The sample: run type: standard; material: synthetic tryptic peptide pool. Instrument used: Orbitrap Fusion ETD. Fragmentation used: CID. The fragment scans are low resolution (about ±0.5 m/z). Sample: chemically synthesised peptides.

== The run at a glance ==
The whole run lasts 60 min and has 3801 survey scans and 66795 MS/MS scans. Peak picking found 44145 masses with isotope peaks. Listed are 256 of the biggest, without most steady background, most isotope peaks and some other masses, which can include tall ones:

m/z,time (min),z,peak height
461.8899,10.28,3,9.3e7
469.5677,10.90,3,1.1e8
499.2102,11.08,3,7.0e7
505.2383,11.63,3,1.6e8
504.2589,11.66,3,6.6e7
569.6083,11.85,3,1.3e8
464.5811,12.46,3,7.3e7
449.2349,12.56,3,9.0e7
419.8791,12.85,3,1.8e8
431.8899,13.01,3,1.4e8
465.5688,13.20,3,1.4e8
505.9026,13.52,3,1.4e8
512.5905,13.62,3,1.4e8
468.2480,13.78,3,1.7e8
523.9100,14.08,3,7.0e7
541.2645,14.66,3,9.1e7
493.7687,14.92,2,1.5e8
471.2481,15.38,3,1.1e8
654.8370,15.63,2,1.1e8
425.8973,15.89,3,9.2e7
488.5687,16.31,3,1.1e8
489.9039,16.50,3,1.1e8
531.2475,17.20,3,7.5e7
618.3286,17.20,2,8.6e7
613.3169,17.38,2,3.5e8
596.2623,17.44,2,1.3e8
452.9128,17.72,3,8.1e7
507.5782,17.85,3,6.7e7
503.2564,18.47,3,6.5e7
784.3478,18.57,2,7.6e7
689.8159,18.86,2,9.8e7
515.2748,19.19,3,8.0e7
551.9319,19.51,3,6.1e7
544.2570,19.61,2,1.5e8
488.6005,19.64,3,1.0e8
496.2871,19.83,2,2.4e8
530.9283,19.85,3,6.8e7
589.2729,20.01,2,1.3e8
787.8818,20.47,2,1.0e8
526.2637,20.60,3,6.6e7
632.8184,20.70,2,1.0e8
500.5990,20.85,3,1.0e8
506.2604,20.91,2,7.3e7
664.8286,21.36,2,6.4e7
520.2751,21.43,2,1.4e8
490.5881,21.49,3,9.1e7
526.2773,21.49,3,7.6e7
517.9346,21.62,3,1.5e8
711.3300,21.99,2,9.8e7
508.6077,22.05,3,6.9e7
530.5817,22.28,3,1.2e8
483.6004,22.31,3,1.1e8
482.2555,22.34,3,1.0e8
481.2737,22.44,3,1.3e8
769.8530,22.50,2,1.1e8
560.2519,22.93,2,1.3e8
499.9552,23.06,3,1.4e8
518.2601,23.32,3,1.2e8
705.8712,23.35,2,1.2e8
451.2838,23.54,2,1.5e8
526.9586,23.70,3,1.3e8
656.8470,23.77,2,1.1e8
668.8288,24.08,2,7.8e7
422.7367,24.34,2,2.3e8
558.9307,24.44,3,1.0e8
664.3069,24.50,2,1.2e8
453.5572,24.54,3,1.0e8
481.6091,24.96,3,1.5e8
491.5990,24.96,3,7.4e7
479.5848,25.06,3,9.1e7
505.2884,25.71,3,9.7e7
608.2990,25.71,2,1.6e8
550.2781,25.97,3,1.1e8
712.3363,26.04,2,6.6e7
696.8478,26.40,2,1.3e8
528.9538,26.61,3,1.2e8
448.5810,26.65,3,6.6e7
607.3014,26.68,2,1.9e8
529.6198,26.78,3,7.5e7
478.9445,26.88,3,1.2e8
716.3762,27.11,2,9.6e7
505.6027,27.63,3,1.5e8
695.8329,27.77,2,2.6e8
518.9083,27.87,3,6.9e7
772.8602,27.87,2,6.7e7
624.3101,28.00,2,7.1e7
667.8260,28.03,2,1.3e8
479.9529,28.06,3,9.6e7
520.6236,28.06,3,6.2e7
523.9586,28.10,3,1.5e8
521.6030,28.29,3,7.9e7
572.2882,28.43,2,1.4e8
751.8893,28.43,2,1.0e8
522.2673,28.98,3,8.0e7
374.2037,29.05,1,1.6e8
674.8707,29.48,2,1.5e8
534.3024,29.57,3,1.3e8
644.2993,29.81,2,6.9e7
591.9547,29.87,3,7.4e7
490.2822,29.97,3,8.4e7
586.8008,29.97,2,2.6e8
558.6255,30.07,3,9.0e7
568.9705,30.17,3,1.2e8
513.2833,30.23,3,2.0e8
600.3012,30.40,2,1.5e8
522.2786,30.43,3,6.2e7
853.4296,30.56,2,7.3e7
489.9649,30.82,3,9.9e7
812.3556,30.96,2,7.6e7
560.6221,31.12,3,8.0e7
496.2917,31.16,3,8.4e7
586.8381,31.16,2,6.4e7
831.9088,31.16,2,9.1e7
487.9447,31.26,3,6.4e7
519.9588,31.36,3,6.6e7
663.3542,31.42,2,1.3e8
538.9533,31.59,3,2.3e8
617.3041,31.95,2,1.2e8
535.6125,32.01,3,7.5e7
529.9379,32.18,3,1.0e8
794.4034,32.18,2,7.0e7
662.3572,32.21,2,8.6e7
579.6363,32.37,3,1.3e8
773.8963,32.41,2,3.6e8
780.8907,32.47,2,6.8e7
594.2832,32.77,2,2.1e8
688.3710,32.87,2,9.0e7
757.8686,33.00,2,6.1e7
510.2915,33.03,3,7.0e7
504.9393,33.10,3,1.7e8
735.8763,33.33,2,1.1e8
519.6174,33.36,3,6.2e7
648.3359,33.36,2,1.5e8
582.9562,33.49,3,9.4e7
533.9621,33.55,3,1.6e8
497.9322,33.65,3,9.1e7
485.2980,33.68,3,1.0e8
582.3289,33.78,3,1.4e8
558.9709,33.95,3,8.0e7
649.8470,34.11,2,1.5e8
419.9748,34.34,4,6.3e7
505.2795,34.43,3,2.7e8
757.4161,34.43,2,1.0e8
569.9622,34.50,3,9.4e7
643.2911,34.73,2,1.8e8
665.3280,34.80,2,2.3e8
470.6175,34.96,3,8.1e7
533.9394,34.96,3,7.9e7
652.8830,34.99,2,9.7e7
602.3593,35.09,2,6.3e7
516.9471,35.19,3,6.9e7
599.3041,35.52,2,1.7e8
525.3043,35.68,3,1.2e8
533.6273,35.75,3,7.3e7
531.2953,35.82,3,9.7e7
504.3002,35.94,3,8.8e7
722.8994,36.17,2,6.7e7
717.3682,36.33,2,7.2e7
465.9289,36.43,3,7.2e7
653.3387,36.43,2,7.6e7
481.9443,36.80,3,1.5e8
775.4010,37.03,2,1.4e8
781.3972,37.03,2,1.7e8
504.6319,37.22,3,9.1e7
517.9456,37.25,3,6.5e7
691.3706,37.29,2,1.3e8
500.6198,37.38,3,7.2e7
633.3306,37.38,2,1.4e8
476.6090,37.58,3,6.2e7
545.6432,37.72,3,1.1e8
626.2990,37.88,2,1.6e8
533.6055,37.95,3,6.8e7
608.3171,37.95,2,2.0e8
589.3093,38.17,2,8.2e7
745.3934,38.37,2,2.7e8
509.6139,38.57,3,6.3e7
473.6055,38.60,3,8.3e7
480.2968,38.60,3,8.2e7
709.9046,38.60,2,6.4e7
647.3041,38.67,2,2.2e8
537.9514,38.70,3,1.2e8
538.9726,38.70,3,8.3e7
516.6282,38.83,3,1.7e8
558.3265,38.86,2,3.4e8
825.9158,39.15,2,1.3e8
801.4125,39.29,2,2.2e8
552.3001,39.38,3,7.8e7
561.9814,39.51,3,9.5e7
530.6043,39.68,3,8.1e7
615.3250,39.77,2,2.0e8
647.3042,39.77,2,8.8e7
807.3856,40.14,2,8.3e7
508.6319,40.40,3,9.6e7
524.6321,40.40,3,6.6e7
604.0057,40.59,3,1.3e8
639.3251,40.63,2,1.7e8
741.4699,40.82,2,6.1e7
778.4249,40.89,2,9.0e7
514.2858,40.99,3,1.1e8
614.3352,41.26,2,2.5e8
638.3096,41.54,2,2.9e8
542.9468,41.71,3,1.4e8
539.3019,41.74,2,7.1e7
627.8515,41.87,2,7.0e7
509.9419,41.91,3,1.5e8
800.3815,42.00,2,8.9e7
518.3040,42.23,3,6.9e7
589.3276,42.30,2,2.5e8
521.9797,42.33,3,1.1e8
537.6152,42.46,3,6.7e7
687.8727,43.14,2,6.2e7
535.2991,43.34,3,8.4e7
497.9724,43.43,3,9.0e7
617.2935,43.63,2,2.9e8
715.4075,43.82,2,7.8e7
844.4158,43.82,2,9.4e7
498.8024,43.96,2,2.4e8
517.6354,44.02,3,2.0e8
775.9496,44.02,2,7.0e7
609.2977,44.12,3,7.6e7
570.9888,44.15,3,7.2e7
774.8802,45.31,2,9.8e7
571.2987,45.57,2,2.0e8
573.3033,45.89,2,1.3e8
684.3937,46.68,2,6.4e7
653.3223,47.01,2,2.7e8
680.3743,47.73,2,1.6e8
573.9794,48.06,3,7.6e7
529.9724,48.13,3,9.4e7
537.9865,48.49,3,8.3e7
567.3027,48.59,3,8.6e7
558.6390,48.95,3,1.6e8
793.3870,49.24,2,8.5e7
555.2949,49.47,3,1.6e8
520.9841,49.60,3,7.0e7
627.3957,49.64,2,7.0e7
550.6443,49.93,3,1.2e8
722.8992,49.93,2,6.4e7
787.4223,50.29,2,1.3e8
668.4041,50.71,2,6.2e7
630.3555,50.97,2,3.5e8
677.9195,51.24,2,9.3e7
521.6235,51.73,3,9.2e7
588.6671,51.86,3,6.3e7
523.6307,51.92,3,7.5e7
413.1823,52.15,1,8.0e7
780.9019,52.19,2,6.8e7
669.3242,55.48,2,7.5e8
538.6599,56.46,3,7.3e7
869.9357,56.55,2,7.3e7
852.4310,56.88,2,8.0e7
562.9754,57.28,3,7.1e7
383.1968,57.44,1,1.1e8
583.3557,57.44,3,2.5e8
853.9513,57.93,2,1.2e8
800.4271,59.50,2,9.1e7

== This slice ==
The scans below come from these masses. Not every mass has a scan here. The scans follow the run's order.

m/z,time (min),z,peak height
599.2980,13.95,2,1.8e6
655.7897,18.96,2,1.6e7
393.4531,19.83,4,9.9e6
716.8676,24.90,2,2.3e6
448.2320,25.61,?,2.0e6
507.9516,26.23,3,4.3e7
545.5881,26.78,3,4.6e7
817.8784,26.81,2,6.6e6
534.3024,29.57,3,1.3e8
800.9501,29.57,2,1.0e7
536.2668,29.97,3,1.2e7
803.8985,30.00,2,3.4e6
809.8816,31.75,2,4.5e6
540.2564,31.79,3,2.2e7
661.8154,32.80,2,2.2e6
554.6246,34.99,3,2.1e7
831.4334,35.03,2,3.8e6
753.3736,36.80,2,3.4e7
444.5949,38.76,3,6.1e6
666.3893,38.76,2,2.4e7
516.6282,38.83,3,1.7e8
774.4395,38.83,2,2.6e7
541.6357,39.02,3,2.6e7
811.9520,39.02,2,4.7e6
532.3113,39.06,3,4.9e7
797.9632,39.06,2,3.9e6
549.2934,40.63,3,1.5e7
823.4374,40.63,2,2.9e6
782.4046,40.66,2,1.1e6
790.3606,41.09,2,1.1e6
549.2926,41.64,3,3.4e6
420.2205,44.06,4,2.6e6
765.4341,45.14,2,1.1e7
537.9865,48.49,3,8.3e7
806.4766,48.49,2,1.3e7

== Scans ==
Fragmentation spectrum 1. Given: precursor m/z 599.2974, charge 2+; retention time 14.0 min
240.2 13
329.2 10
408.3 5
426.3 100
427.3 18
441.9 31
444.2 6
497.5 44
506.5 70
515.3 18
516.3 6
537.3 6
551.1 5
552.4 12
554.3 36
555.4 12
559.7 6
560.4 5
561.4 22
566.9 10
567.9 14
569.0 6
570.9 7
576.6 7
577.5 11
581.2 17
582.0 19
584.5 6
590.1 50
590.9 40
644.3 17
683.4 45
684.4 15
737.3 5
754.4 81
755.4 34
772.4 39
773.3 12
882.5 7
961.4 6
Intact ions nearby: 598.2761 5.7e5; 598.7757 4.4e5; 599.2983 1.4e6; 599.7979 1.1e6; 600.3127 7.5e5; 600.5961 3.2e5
Peak assignments:
y3: 329.2
y4: 426.3
y5: 554.3
y6: 683.4
y7: 754.4
y8: 882.5
y8^2+: 441.9
y9^2+: 506.5
y10^2+: 570.9
b4: 444.2
b5: 515.3
b6: 644.3
b7: 772.4
y4-H2O: 408.3
y5-NH3: 537.3
prec-H2O^2+: 590.1
b5 isotope: 516.3
y5 isotope: 555.4
y6 isotope: 684.4
y7 isotope: 755.4
b7 isotope: 773.3
Proposed peptide: GEEKAEQPPGR 0.99

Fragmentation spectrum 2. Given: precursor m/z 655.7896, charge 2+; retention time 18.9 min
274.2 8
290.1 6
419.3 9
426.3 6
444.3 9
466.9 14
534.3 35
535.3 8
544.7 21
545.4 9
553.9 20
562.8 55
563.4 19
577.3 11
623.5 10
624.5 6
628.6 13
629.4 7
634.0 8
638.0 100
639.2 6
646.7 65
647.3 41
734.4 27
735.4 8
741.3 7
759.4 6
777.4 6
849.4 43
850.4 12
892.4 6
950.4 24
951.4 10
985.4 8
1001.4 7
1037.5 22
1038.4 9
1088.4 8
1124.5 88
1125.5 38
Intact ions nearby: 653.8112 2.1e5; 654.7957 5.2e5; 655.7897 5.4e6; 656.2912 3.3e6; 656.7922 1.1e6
Peak assignments:
y2: 290.1
y3: 419.3
y4: 534.3
y6: 734.4
y7: 849.4
y8: 950.4
y9: 1037.5
y10: 1124.5
y10^2+: 562.8
b3: 274.2
b6: 577.3
b8: 777.4
b9: 892.4
y8-H2O^2+: 466.9
y10-H2O^2+: 553.9
b5-H2O: 444.3
b8-H2O: 759.4
prec-H2O^2+: 646.7
y4 isotope: 535.3
y6 isotope: 735.4
y7 isotope: 850.4
y8 isotope: 951.4
y9 isotope: 1038.4
y10 isotope: 1125.5
Proposed peptide: SVSSTDSLDEDR 0.99

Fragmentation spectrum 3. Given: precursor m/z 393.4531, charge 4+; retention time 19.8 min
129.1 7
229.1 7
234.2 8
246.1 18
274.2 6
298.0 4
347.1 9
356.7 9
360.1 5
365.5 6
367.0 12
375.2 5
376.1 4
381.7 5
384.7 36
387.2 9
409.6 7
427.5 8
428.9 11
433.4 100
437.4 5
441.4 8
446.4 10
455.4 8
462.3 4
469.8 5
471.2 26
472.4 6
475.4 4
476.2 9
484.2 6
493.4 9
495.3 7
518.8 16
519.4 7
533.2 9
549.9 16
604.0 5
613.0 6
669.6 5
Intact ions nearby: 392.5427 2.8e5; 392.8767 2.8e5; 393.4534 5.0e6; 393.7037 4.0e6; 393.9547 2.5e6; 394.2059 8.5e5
Peak assignments:
y2: 234.2
y3: 347.1
y4: 476.2
y5: 533.2
y8^2+: 428.9
y9^2+: 493.4
y10^2+: 549.9
y10^3+: 367.0
y12^3+: 433.4
y13^3+: 471.2
b2: 274.2
b7^2+: 387.2
b8^2+: 455.4
b11^2+: 613.0
b12^2+: 669.6
y1-H2O: 129.1
b8-H2O^2+: 446.4
a2: 246.1
Proposed peptide: C(cam)IAKLEGHEGEISK 0.99

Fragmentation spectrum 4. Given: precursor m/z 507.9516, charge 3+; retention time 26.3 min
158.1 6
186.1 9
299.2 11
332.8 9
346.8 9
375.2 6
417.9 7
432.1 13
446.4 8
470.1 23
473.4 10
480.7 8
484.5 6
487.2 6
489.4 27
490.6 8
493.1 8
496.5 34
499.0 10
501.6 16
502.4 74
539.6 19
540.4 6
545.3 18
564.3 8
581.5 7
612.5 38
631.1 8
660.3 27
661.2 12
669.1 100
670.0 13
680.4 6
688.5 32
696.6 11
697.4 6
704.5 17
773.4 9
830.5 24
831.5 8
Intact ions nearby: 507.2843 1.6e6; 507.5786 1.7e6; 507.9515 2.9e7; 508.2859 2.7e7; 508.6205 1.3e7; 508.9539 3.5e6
Peak assignments:
y5: 545.3
y6: 660.3
y7: 773.4
y8: 830.5
y9^2+: 484.5
y11^2+: 612.5
y12^2+: 669.1
y12^3+: 446.4
y13^2+: 704.5
y13^3+: 470.1
b2: 186.1
b3: 299.2
b6^2+: 346.8
b7^2+: 375.2
b9^2+: 489.4
b11^2+: 581.5
b12^2+: 631.1
b13^2+: 688.5
a2: 158.1
y4 or b8^2+: 432.1
y6 isotope: 661.2
y8 isotope: 831.5
Proposed peptide: NALKQHGLDLAVDK 0.99

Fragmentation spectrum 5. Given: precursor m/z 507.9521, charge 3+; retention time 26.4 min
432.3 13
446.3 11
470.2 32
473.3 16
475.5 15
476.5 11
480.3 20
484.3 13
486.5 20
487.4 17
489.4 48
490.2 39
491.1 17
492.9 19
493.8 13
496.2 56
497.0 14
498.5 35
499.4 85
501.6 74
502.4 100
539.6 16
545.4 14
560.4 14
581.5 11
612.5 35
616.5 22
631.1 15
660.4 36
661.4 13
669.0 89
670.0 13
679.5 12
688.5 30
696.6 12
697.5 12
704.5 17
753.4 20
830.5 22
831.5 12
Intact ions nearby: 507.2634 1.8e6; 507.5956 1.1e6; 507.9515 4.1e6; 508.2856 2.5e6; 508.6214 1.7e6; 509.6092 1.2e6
The same precursor as scan 4 and at about the same time. The peaks in common include that scan's y5, y6, y8, y9^2+, y11^2+, y12^2+, y13^2+ and y13^3+.
Peak assignments:
y4: 432.3
y5: 545.4
y6: 660.4
y8: 830.5
y9^2+: 484.3
y11^2+: 612.5
y12^2+: 669.0
y13^2+: 704.5
y13^3+: 470.2
b9^2+: 489.4
b11^2+: 581.5
b12^2+: 631.1
b13^2+: 688.5
y6 isotope: 661.4
y8 isotope: 831.5
Proposed peptide: NALKQHGLDLAVDK 0.99

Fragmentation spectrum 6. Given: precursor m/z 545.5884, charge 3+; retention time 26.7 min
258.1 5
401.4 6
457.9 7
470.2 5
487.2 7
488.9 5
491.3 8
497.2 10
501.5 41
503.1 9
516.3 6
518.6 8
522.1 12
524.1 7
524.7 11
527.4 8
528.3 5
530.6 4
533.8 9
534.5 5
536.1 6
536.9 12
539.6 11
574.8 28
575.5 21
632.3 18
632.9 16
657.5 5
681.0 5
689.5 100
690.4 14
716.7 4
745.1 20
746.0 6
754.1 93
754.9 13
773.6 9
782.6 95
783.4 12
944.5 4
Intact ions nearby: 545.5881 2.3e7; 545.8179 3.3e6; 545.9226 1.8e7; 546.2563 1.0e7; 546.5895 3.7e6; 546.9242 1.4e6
Peak assignments:
y6^2+: 401.4
y7^2+: 457.9
y8^2+: 501.5
y9^2+: 574.8
y10^2+: 632.3
y11^2+: 689.5
y12^2+: 754.1
y12^3+: 503.1
y13^2+: 782.6
y13^3+: 522.1
b3: 258.1
b5: 487.2
b5-NH3: 470.2
b13^2+ or y12-H2O^2+: 745.1
prec-H2O^3+: 539.6
Proposed peptide: AGENDFSIM(ox)YSTRK 0.99

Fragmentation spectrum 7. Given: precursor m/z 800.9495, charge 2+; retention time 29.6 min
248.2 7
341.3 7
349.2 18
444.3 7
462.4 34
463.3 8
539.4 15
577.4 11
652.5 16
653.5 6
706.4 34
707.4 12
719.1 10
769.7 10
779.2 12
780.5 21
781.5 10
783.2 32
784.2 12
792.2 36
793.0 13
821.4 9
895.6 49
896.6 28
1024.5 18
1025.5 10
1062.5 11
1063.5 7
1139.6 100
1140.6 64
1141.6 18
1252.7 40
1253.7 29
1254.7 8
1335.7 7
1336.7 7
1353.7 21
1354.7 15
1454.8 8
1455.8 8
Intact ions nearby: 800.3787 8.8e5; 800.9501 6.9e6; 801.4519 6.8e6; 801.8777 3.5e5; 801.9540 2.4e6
Peak assignments:
y2: 248.2
y3: 349.2
y4: 462.4
y5: 577.4
y6: 706.4
y7: 821.4
y9: 1062.5
b3: 341.3
b5: 539.4
b6: 652.5
b7: 780.5
b8: 895.6
b9: 1024.5
b10: 1139.6
b11: 1252.7
b12: 1353.7
b13: 1454.8
y4-H2O: 444.3
b12-H2O: 1335.7
prec-H2O^2+: 792.2
y4 isotope: 463.3
b6 isotope: 653.5
y6 isotope: 707.4
b7 isotope: 781.5
b8 isotope: 896.6
b9 isotope: 1025.5
y9 isotope: 1063.5
b10 isotope: 1140.6
b11 isotope: 1253.7
b12 isotope: 1354.7
b13 isotope: 1455.8
Proposed peptide: IARVVLQDEDITTK 0.99

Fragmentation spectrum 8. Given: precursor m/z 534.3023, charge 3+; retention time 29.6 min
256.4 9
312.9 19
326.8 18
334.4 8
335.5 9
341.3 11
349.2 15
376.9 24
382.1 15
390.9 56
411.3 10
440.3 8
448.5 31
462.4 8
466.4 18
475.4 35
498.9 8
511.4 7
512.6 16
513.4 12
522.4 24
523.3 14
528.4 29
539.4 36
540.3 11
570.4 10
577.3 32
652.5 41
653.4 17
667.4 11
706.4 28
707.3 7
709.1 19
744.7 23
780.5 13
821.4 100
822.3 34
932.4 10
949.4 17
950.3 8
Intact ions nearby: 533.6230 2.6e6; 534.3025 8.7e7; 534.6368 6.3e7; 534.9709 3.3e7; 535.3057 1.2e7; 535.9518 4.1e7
The same neutral mass as scan 7, at another charge and at about the same time. Recurring here: that scan's b5, b6, b7, y3, y4, y5, y6 and y7.
Peak assignments:
y3: 349.2
y4: 462.4
y5: 577.3
y6: 706.4
y7: 821.4
y7^2+: 411.3
y8: 949.4
y8^2+: 475.4
y12^2+: 709.1
y13^2+: 744.7
b3: 341.3
b4: 440.3
b5: 539.4
b6: 652.5
b6^2+: 326.8
b7: 780.5
b7^2+: 390.9
b8^2+: 448.5
b10^2+: 570.4
y8-H2O^2+: 466.4
a5: 511.4
prec-H2O^3+: 528.4
b5 isotope: 540.3
b6 isotope: 653.4
y6 isotope: 707.3
y7 isotope: 822.3
y8 isotope: 950.3
Proposed peptide: IARVVLQDEDITTK 0.99

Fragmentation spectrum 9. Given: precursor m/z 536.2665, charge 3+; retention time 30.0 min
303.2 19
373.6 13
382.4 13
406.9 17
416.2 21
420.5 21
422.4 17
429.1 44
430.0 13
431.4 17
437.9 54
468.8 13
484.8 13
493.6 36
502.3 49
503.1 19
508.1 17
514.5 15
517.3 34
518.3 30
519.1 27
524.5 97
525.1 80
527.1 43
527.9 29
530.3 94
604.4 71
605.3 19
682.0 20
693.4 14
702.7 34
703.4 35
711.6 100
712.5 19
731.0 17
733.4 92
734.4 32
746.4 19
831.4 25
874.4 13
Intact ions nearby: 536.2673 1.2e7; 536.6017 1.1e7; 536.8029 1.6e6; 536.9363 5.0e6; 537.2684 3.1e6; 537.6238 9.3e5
Peak assignments:
y3: 303.2
y4: 416.2
y5: 517.3
y6: 604.4
y7: 733.4
y8^2+: 431.4
y12^2+: 711.6
b6: 746.4
b6^2+: 373.6
b7: 874.4
b7^2+: 437.9
b8^2+: 502.3
b13^2+: 731.0
y8-H2O^2+: 422.4
prec-H2O^3+: 530.3
y6 isotope: 605.3
y7 isotope: 734.4
Proposed peptide: GQFHEFQESTIGVK 0.99

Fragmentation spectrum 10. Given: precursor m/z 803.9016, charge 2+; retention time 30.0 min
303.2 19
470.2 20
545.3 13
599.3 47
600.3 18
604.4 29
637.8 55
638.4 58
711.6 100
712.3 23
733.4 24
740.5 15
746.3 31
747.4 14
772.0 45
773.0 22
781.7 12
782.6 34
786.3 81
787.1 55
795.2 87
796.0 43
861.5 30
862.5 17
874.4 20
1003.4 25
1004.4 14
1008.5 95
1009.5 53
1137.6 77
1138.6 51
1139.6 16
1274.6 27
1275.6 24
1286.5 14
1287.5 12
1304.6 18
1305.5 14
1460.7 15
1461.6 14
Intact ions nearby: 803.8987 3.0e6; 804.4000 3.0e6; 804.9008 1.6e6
Same neutral mass as scan 9, at another charge and at about the same time. Shared peaks include that scan's b6, b7, y3, y6, y7 and y12^2+.
Peak assignments:
y3: 303.2
y6: 604.4
y7: 733.4
y8: 861.5
y9: 1008.5
y10: 1137.6
y11: 1274.6
y11^2+: 637.8
y12^2+: 711.6
b4: 470.2
b5: 599.3
b6: 746.3
b7: 874.4
b8: 1003.4
b11: 1304.6
b13: 1460.7
b11-H2O: 1286.5
prec-H2O^2+: 795.2
b5 isotope: 600.3
b6 isotope: 747.4
y8 isotope: 862.5
b8 isotope: 1004.4
y9 isotope: 1009.5
y10 isotope: 1138.6
y11 isotope: 1275.6
b11 isotope: 1305.5
b13 isotope: 1461.6
Proposed peptide: GQFHEFQESTIGVK 0.99

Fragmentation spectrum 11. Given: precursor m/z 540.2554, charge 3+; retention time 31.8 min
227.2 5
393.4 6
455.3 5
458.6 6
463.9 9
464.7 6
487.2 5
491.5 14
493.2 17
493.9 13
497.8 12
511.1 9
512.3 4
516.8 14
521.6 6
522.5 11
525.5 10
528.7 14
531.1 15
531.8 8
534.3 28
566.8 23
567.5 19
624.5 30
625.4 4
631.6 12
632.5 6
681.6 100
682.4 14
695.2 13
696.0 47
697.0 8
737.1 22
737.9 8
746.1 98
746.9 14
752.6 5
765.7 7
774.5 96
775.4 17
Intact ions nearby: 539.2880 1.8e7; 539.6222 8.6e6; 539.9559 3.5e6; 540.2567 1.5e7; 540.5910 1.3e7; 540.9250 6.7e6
Against scan 6, the neutral mass is about 16.00 Da lighter. The peaks in common include that scan's b5. Shifted by that mass, divided by the ion's charge: that scan's y6^2+ to 393.4, y8^2+ to 493.2, y9^2+ to 566.8, y10^2+ to 624.5, y11^2+ to 681.6.
Peak assignments:
y6^2+: 393.4
y8^2+: 493.2
y9^2+: 566.8
y10^2+: 624.5
y11^2+: 681.6
y12^2+: 746.1
y12^3+: 497.8
y13^2+: 774.5
y13^3+: 516.8
b5: 487.2
b13^2+ or y12-H2O^2+: 737.1
prec-H2O^3+: 534.3
Proposed peptide: AGENDFSIMYSTRK 0.99

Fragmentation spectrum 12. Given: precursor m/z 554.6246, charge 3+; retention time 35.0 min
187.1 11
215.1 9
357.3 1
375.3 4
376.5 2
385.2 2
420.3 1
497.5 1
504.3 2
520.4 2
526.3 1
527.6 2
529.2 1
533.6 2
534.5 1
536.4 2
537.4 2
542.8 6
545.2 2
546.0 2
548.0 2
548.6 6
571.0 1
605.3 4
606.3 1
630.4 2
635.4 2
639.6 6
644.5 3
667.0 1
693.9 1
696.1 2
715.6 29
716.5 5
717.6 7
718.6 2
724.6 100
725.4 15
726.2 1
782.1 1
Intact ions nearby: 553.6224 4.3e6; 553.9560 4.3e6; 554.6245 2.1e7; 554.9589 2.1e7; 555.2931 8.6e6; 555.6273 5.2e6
Peak assignments:
y3: 375.3
y5: 605.3
y10^2+: 639.6
y11^2+: 696.1
y12^2+: 724.6
b2: 215.1
b11^2+: 644.5
y12-H2O^2+: 715.6
a2: 187.1
prec-H2O^3+: 548.6
y5 isotope: 606.3
Proposed peptide: TLGIKYFSM(ox)TEVTR 0.99

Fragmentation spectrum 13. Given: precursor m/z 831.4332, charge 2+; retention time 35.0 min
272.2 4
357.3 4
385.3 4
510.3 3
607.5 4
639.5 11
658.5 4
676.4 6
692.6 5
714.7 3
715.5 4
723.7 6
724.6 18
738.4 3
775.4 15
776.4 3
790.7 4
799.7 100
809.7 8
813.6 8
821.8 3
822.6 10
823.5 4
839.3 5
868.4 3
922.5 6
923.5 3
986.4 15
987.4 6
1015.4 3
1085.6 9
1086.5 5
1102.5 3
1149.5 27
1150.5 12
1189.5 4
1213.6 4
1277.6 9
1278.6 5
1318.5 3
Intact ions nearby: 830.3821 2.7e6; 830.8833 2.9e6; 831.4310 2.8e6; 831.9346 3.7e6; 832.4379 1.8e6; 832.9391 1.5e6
Peak assignments:
y7: 839.3
y8: 986.4
y9: 1149.5
y10: 1277.6
y10^2+: 639.5
y12^2+: 724.6
b3: 272.2
b4: 385.3
b6: 676.4
b7: 823.5
b6-H2O: 658.5
prec-H2O^2+: 822.6
y8 isotope: 987.4
y9 isotope: 1150.5
y10 isotope: 1278.6
Proposed peptide: TLGIKYFSM(ox)TEVTR 0.90

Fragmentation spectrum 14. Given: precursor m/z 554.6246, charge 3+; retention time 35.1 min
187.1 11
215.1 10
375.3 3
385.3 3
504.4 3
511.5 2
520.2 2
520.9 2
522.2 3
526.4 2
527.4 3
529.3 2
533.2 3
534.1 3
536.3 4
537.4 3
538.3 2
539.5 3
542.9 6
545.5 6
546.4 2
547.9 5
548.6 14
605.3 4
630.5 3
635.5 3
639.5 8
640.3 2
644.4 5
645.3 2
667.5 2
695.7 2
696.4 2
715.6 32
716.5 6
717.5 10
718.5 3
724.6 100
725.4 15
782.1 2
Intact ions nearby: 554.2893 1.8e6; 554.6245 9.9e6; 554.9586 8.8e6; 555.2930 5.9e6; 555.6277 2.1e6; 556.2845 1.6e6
Same precursor as scan 12 and at about the same time. Shared peaks include that scan's b2, b11^2+, y3, y5, y10^2+ and y12^2+.
Peak assignments:
y3: 375.3
y4: 504.4
y5: 605.3
y10^2+: 639.5
y12^2+: 724.6
b2: 215.1
b4: 385.3
b9^2+: 529.3
b11^2+: 644.4
y12-H2O^2+: 715.6
a2: 187.1
prec-H2O^3+: 548.6
Proposed peptide: TLGIKYFSM(ox)TEVTR 0.90

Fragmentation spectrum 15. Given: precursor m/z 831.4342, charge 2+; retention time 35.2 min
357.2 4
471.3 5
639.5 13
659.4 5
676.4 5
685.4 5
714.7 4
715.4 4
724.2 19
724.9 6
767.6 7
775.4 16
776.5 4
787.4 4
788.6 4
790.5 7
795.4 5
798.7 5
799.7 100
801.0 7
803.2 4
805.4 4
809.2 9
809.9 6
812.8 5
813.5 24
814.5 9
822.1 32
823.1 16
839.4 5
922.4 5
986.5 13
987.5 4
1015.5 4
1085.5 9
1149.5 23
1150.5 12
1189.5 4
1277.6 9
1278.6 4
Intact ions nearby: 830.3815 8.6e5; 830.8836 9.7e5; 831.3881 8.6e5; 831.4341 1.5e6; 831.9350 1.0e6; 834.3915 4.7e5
Same precursor as scan 13 and at about the same time. Shared peaks include that scan's b6, y7, y8, y9, y10, y10^2+ and y12^2+.
Peak assignments:
y7: 839.4
y8: 986.5
y9: 1149.5
y10: 1277.6
y10^2+: 639.5
y12^2+: 724.2
b6: 676.4
y12-H2O^2+: 715.4
b6-NH3: 659.4
b7-H2O: 805.4
a7: 795.4
prec-H2O^2+: 822.1
y8 isotope: 987.5
y9 isotope: 1150.5
y10 isotope: 1278.6
Proposed peptide: TLGIKYFSM(ox)TEVTR 0.90

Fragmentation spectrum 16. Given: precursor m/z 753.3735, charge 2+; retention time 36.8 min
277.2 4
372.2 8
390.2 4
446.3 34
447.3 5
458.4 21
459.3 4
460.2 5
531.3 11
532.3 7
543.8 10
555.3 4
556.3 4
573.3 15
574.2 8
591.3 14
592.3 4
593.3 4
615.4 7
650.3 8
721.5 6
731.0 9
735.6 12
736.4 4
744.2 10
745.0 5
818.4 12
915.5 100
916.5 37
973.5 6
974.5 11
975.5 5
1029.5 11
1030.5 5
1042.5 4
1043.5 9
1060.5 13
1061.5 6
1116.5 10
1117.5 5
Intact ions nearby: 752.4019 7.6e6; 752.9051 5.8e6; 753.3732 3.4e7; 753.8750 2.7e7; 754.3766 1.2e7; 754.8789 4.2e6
Peak assignments:
y4: 446.3
y5: 593.3
y6: 650.3
y7: 721.5
y8: 818.4
y9: 915.5
y9^2+: 458.4
y10: 1029.5
y11: 1116.5
y12^2+: 615.4
b2: 277.2
b3: 390.2
b5: 591.3
b10: 1060.5
b3-H2O: 372.2
b4-NH3: 460.2
b5-H2O: 573.3
b10-H2O: 1042.5
b10-NH3: 1043.5
prec-H2O^2+: 744.2
y4 isotope: 447.3
b5 isotope: 592.3
y9 isotope: 916.5
y10 isotope: 1030.5
b10 isotope: 1061.5
y11 isotope: 1117.5
Proposed peptide: EFLSNPPAGFPSSR 0.99

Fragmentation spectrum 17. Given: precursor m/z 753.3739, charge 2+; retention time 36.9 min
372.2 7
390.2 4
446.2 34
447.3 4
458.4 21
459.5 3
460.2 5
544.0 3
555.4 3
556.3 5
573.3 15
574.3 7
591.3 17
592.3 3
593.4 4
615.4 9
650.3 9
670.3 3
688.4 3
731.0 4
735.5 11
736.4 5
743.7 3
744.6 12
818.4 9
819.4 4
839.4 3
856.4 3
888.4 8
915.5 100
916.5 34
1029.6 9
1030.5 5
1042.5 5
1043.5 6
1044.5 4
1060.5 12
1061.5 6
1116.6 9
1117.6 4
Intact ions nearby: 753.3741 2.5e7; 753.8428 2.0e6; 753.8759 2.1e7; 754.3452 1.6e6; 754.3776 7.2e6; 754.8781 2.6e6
Same precursor as scan 16 and at about the same time. Shared peaks include that scan's y5, y6, y8, y9, y9^2+, y10, y11 and y12^2+.
Peak assignments:
y4: 446.2
y5: 593.4
y6: 650.3
y8: 818.4
y9: 915.5
y9^2+: 458.4
y10: 1029.6
y11: 1116.6
y12^2+: 615.4
b3: 390.2
b5: 591.3
b6: 688.4
b8: 856.4
b10: 1060.5
b3-H2O: 372.2
b4-NH3: 460.2
b5-H2O: 573.3
b6-H2O: 670.3
b8-NH3: 839.4
b10-H2O: 1042.5
b10-NH3: 1043.5
prec-H2O^2+: 744.6
y4 isotope: 447.3
b5 isotope: 592.3
y8 isotope: 819.4
y9 isotope: 916.5
y10 isotope: 1030.5
b10-NH3 isotope: 1044.5
b10 isotope: 1061.5
y11 isotope: 1117.6
Proposed peptide: EFLSNPPAGFPSSR 0.99

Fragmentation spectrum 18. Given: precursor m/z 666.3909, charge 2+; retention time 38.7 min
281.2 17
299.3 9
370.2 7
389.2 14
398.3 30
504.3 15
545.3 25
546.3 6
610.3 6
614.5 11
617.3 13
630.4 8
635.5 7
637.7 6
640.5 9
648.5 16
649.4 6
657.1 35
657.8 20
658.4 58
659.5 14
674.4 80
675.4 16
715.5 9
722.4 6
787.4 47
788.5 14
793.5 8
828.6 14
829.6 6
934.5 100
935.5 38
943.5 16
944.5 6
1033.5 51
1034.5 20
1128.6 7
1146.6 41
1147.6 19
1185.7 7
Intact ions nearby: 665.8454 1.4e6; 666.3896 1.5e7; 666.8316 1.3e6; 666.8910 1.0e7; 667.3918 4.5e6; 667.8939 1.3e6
Peak assignments:
y4: 389.2
y5: 504.3
y6: 617.3
y7: 674.4
y8: 787.4
y9: 934.5
y10: 1033.5
y11: 1146.6
y12^2+: 637.7
b3: 299.3
b4: 398.3
b5: 545.3
b6: 658.4
b7: 715.5
b8: 828.6
b9: 943.5
b12: 1185.7
b3-H2O: 281.2
b6-H2O: 640.5
a4: 370.2
a6: 630.4
prec-H2O^2+: 657.1
b5 isotope: 546.3
b6 isotope: 659.5
y7 isotope: 675.4
y8 isotope: 788.5
b8 isotope: 829.6
y9 isotope: 935.5
b9 isotope: 944.5
y10 isotope: 1034.5
y11 isotope: 1147.6
Proposed peptide: GKLVFLGLDNAGK 0.99

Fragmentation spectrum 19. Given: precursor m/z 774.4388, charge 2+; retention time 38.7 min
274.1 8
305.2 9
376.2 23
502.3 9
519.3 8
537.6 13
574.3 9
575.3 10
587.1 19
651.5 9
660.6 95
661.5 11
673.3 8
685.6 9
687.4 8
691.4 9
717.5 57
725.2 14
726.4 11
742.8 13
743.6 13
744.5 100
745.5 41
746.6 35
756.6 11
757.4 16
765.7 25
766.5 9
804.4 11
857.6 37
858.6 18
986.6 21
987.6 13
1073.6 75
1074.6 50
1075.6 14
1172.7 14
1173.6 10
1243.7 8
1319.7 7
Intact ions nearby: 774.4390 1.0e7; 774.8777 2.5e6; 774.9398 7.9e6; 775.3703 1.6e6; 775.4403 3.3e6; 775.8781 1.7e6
Peak assignments:
y3: 305.2
y5: 519.3
y7: 744.5
y8: 857.6
y9: 986.6
y10: 1073.6
y10^2+: 537.6
y11: 1172.7
y11^2+: 587.1
y12: 1319.7
y12^2+: 660.6
y13^2+: 725.2
b3: 376.2
b6: 691.4
b7: 804.4
b11: 1243.7
y5-NH3: 502.3
y12-H2O^2+: 651.5
b6-H2O: 673.3
prec-H2O^2+: 765.7
y7 isotope: 745.5
y8 isotope: 858.6
y9 isotope: 987.6
y10 isotope: 1074.6
y11 isotope: 1173.6
Proposed peptide: VEFVSELPKTITGK 0.99

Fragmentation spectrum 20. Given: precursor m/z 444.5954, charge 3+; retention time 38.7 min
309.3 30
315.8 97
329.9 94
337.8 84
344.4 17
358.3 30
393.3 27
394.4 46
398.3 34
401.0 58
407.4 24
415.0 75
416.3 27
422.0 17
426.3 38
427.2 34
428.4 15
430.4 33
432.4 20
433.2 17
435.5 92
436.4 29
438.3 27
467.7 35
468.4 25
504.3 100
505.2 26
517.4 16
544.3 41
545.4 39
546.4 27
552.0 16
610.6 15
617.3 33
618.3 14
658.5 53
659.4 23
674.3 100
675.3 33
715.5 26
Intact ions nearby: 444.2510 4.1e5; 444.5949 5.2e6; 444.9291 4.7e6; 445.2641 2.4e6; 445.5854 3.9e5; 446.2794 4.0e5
Same neutral mass as scan 18, in a different charge state and at about the same time. The peaks in common include that scan's b4, b6, b7, y5, y6 and y7.
Peak assignments:
y5: 504.3
y6: 617.3
y6^2+: 309.3
y7: 674.3
y7^2+: 337.8
y8^2+: 394.4
y9^2+: 467.7
y10^2+: 517.4
b4: 398.3
b6: 658.5
b6^2+: 329.9
b7: 715.5
b7^2+: 358.3
b8^2+: 415.0
y5 isotope: 505.2
y6 isotope: 618.3
b6 isotope: 659.4
y7 isotope: 675.3
Proposed peptide: GKLVFLGLDNAGK 0.99

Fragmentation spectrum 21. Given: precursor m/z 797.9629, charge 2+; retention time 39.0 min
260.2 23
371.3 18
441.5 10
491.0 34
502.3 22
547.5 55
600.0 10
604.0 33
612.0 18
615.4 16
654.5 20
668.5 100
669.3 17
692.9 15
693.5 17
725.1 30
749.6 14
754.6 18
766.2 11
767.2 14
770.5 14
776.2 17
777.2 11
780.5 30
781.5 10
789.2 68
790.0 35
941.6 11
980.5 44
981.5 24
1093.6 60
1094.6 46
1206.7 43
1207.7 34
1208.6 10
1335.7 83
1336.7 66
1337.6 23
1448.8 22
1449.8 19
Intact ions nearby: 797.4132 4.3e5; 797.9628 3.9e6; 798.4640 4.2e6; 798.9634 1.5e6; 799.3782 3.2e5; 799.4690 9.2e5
Peak assignments:
y2: 260.2
y4: 502.3
y5: 615.4
y8: 941.6
y10^2+: 600.0
y12^2+: 692.9
y13^2+: 749.6
b8^2+: 441.5
b9: 980.5
b9^2+: 491.0
b10: 1093.6
b10^2+: 547.5
b11: 1206.7
b11^2+: 604.0
b12: 1335.7
b12^2+: 668.5
b13: 1448.8
b13^2+: 725.1
prec-H2O^2+: 789.2
b9 isotope: 981.5
b10 isotope: 1094.6
b11 isotope: 1207.7
b12 isotope: 1336.7
b13 isotope: 1449.8
Proposed peptide: PLGEQERAVILELK 0.99

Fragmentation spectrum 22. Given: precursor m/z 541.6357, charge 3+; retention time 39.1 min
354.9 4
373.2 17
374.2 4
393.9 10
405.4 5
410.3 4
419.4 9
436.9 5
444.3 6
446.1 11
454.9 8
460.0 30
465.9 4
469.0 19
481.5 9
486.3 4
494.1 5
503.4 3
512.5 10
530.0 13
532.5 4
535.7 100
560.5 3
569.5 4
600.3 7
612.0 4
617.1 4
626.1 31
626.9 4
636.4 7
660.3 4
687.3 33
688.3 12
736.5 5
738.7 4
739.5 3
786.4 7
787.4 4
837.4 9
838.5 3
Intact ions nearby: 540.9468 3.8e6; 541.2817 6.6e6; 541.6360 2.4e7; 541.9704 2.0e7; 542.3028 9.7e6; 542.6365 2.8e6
Peak assignments:
y3: 373.2
y4: 486.3
y5: 600.3
y6: 687.3
y7: 786.4
y7^2+: 393.9
y8^2+: 444.3
b6: 736.5
b7: 837.4
b7^2+: 419.4
b8^2+: 469.0
b9^2+: 512.5
b11^2+: 626.1
b8-H2O^2+: 460.0
prec-H2O^3+: 535.7
y3 isotope: 374.2
y6 isotope: 688.3
y7 isotope: 787.4
b7 isotope: 838.5
Proposed peptide: VRLYGFTVSNIPEK 0.99

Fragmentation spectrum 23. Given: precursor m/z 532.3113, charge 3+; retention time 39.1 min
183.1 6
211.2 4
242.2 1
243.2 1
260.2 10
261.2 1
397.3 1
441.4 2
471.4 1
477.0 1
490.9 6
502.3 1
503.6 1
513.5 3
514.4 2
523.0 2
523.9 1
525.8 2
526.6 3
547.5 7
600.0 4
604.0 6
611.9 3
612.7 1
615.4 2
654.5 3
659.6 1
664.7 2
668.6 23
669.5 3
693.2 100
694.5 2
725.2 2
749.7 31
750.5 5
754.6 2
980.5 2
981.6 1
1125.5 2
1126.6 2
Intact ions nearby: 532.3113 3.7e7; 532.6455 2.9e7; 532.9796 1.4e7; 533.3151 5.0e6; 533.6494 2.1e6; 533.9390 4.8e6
The same neutral mass as scan 21, in a different charge state and at about the same time. Shared peaks include scan 21's b9^2+, b10^2+, b11^2+, b12^2+, y2, y10^2+, y12^2+ and y13^2+.
Peak assignments:
y2: 260.2
y10^2+: 600.0
y12^2+: 693.2
y13^2+: 749.7
b2: 211.2
b6: 654.5
b8^2+: 441.4
b9^2+: 490.9
b10^2+: 547.5
b11^2+: 604.0
b12^2+: 668.6
a2: 183.1
prec-H2O^3+: 526.6
Proposed peptide: PLGEQERAVILELK 0.99

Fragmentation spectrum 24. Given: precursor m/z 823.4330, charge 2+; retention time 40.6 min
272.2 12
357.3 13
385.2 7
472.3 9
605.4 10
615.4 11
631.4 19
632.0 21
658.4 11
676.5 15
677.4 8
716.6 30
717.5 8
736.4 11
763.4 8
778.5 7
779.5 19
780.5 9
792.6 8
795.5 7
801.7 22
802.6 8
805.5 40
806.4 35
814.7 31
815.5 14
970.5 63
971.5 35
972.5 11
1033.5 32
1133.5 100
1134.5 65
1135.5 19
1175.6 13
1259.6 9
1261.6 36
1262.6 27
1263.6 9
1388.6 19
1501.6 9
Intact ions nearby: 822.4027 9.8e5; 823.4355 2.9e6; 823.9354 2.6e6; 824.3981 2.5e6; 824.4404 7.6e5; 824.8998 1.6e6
Against scan 13, this peptide measures about 16.00 Da lighter. Shared peaks include scan 13's b3, b4 and b6. Shifted by that mass, divided by the ion's charge: that scan's y8 to 970.5, y9 to 1133.5, y10 to 1261.6, y10^2+ to 631.4, y12^2+ to 716.6.
Peak assignments:
y5: 605.4
y6: 736.4
y8: 970.5
y9: 1133.5
y10: 1261.6
y10^2+: 631.4
y12^2+: 716.6
b3: 272.2
b4: 385.2
b6: 676.5
b6-H2O: 658.4
b7-H2O: 805.5
a7: 795.5
a4 or y3-H2O: 357.3
prec-H2O^2+: 814.7
b6 isotope: 677.4
y8 isotope: 971.5
y9 isotope: 1134.5
y10 isotope: 1262.6
Proposed peptide: TLGIKYFSMTEVTR 0.99

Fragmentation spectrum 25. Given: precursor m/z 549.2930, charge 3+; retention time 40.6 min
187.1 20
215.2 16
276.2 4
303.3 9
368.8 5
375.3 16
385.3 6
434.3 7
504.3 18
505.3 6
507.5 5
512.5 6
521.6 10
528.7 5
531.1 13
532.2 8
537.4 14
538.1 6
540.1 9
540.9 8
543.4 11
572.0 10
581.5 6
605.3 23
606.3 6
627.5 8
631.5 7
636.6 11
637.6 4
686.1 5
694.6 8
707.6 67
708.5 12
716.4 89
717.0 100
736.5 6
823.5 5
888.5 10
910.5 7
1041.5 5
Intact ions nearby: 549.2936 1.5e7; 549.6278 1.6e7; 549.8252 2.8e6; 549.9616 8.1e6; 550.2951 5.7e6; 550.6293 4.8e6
Same neutral mass as scan 24, at another charge and at about the same time. Recurring here: that scan's b4, y5, y10^2+ and y12^2+.
Peak assignments:
y2: 276.2
y3: 375.3
y4: 504.3
y5: 605.3
y5^2+: 303.3
y6^2+: 368.8
y10^2+: 631.5
y12^2+: 716.4
b2: 215.2
b4: 385.3
b8: 910.5
b9: 1041.5
b9^2+: 521.6
b10^2+: 572.0
b11^2+: 636.6
b12^2+: 686.1
y12-H2O^2+: 707.6
b11-H2O^2+: 627.5
a2: 187.1
prec-H2O^3+: 543.4
y4 isotope: 505.3
y5 isotope: 606.3
Proposed peptide: TLGIKYFSMTEVTR 0.99

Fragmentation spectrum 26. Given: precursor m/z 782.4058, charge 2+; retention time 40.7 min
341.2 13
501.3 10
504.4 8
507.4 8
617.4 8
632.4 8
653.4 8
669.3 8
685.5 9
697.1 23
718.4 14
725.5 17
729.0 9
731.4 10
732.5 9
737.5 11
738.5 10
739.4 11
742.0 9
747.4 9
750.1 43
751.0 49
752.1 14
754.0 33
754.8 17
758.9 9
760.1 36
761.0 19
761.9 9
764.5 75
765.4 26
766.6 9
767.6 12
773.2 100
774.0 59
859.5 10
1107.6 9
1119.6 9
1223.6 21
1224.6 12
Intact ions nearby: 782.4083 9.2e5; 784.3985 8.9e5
Peak assignments:
y3: 341.2
y4: 504.4
y5: 632.4
y6: 731.4
y7: 859.5
y9: 1119.6
b10: 1223.6
prec-H2O^2+: 773.2
b10 isotope: 1224.6
Proposed peptide: SEEVFLQVQYPPK 0.98

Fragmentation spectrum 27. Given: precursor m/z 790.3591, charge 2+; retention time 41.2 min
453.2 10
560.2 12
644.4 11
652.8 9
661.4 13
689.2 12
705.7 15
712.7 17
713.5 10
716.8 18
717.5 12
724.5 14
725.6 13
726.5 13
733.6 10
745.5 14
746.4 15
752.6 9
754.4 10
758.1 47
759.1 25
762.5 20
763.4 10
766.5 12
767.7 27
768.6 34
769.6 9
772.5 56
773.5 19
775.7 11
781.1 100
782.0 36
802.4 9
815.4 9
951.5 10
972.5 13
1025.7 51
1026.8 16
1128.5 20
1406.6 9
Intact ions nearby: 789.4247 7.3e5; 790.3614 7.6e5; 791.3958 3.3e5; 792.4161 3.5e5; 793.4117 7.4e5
Peak assignments:
y4: 560.2
y5: 689.2
y6: 802.4
y8: 972.5
b6-H2O: 661.4
b11^2+ or y11^2+: 652.8
prec-H2O^2+: 781.1
Proposed peptide: YLEAMAVIEHM(ox)QE 0.60

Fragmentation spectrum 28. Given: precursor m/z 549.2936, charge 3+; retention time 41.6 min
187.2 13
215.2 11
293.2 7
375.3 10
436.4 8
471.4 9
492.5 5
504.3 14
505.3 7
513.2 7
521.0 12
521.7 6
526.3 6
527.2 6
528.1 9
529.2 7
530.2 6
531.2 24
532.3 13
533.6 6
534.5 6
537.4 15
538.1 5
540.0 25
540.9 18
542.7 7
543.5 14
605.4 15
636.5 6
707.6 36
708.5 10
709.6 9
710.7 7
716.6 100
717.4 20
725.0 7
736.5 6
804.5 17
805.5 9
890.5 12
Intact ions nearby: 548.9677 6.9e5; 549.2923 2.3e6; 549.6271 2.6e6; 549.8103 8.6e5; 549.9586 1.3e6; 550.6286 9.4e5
Same precursor as scan 25. Recurring here: that scan's b2, b11^2+, y3, y4, y5 and y12^2+.
Peak assignments:
y3: 375.3
y4: 504.3
y5: 605.4
y12^2+: 716.6
b2: 215.2
b11^2+: 636.5
y12-H2O^2+: 707.6
a2: 187.2
prec-H2O^3+: 543.5
Proposed peptide: TLGIKYFSMTEVTR 0.90

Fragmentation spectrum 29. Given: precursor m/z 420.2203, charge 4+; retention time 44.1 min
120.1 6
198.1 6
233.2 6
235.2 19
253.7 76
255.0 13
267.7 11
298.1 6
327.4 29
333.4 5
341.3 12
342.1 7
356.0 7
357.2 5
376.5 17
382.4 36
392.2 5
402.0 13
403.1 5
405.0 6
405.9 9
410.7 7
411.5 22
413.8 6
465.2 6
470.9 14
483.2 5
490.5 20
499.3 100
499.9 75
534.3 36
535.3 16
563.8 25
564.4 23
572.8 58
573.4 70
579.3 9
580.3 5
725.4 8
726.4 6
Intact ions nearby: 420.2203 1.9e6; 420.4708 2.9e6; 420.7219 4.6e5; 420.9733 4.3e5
Peak assignments:
y4: 579.3
y7^2+: 470.9
y8^2+: 499.3
y8^3+: 333.4
y9^2+: 572.8
y9^3+: 382.4
b2: 235.2
b4: 534.3
b4^2+: 267.7
b5^2+: 341.3
y8-H2O^2+: 490.5
y9-H2O^2+: 563.8
Imm-F: 120.1
b4 isotope: 535.3
Proposed peptide: PHWLFGTMERYLK 0.85

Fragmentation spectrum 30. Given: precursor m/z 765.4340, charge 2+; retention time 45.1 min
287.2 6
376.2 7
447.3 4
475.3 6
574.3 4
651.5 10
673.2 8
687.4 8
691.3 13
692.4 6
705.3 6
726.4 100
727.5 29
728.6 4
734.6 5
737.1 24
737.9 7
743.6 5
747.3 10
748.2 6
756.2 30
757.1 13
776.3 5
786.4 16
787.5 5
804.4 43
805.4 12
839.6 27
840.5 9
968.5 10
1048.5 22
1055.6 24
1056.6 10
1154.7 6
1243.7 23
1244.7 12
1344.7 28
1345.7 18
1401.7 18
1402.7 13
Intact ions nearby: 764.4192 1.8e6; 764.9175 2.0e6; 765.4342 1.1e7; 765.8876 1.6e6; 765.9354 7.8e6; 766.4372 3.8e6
Peak assignments: -
Proposed peptide: unknown

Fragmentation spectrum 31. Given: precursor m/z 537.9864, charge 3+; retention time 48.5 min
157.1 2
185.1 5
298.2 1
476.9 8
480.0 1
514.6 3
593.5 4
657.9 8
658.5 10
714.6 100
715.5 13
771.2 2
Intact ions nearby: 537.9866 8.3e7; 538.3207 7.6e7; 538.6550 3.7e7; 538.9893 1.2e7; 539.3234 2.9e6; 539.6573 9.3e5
Peak assignments:
y10^2+: 593.5
y11^2+: 657.9
y12^2+: 714.6
y12^3+: 476.9
y13^3+: 514.6
b2: 185.1
b3: 298.2
a2: 157.1
Proposed peptide: ALLENLLQNIQSKK 0.90

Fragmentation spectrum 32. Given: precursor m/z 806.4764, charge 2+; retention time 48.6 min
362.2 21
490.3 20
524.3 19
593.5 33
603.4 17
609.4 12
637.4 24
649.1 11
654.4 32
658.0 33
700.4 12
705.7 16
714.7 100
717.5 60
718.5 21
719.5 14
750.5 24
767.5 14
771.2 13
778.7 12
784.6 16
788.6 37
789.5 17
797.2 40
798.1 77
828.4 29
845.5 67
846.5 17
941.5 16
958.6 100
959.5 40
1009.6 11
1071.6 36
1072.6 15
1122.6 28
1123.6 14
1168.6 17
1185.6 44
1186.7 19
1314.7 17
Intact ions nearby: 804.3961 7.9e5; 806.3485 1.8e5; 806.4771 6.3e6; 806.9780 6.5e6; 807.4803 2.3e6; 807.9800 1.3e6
The same neutral mass as scan 31, at another charge and at about the same time. Recurring here: scan 31's y10^2+, y11^2+ and y12^2+.
Peak assignments:
y3: 362.2
y4: 490.3
y5: 603.4
y6: 717.5
y7: 845.5
y8: 958.6
y9: 1071.6
y10: 1185.6
y10^2+: 593.5
y11: 1314.7
y11^2+: 658.0
y12^2+: 714.7
y13^2+: 771.2
b6: 654.4
b7: 767.5
b9: 1009.6
b10: 1122.6
y6-NH3: 700.4
y7-NH3: 828.4
y8-NH3: 941.5
y10-NH3: 1168.6
y11-H2O^2+: 649.1
b5-NH3: 524.3
b6-NH3: 637.4
b7-NH3: 750.5
prec-H2O^2+: 797.2
y6 isotope: 718.5
y7 isotope: 846.5
y8 isotope: 959.5
y9 isotope: 1072.6
b10 isotope: 1123.6
y10 isotope: 1186.7
Proposed peptide: ALLENLLQNIQSKK 0.99

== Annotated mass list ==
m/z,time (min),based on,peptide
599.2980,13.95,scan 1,GEEKAEQPPGR
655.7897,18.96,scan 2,SVSSTDSLDEDR
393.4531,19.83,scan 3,C(cam)IAKLEGHEGEISK
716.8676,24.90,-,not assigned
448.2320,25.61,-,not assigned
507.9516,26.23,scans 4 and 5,NALKQHGLDLAVDK
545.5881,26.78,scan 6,AGENDFSIM(ox)YSTRK
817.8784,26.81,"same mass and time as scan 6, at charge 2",AGENDFSIM(ox)YSTRK
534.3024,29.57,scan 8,IARVVLQDEDITTK
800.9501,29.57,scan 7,IARVVLQDEDITTK
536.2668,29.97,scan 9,GQFHEFQESTIGVK
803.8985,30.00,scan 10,GQFHEFQESTIGVK
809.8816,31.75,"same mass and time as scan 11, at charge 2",AGENDFSIMYSTRK
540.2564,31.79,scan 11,AGENDFSIMYSTRK
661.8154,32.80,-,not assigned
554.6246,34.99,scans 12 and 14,TLGIKYFSM(ox)TEVTR
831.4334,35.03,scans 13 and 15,TLGIKYFSM(ox)TEVTR
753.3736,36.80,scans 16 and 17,EFLSNPPAGFPSSR
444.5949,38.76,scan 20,GKLVFLGLDNAGK
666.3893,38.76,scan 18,GKLVFLGLDNAGK
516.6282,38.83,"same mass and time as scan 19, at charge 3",VEFVSELPKTITGK
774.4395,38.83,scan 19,VEFVSELPKTITGK
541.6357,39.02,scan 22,VRLYGFTVSNIPEK
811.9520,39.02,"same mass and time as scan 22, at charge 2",VRLYGFTVSNIPEK
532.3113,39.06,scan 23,PLGEQERAVILELK
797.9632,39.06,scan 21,PLGEQERAVILELK
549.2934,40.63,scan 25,TLGIKYFSMTEVTR
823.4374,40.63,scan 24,TLGIKYFSMTEVTR
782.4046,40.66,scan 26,SEEVFLQVQYPPK
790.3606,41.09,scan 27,YLEAMAVIEHM(ox)QE (uncertain)
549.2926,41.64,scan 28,TLGIKYFSMTEVTR
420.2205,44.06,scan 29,PHWLFGTMERYLK
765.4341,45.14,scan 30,not assigned
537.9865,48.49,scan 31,ALLENLLQNIQSKK
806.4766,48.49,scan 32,ALLENLLQNIQSKK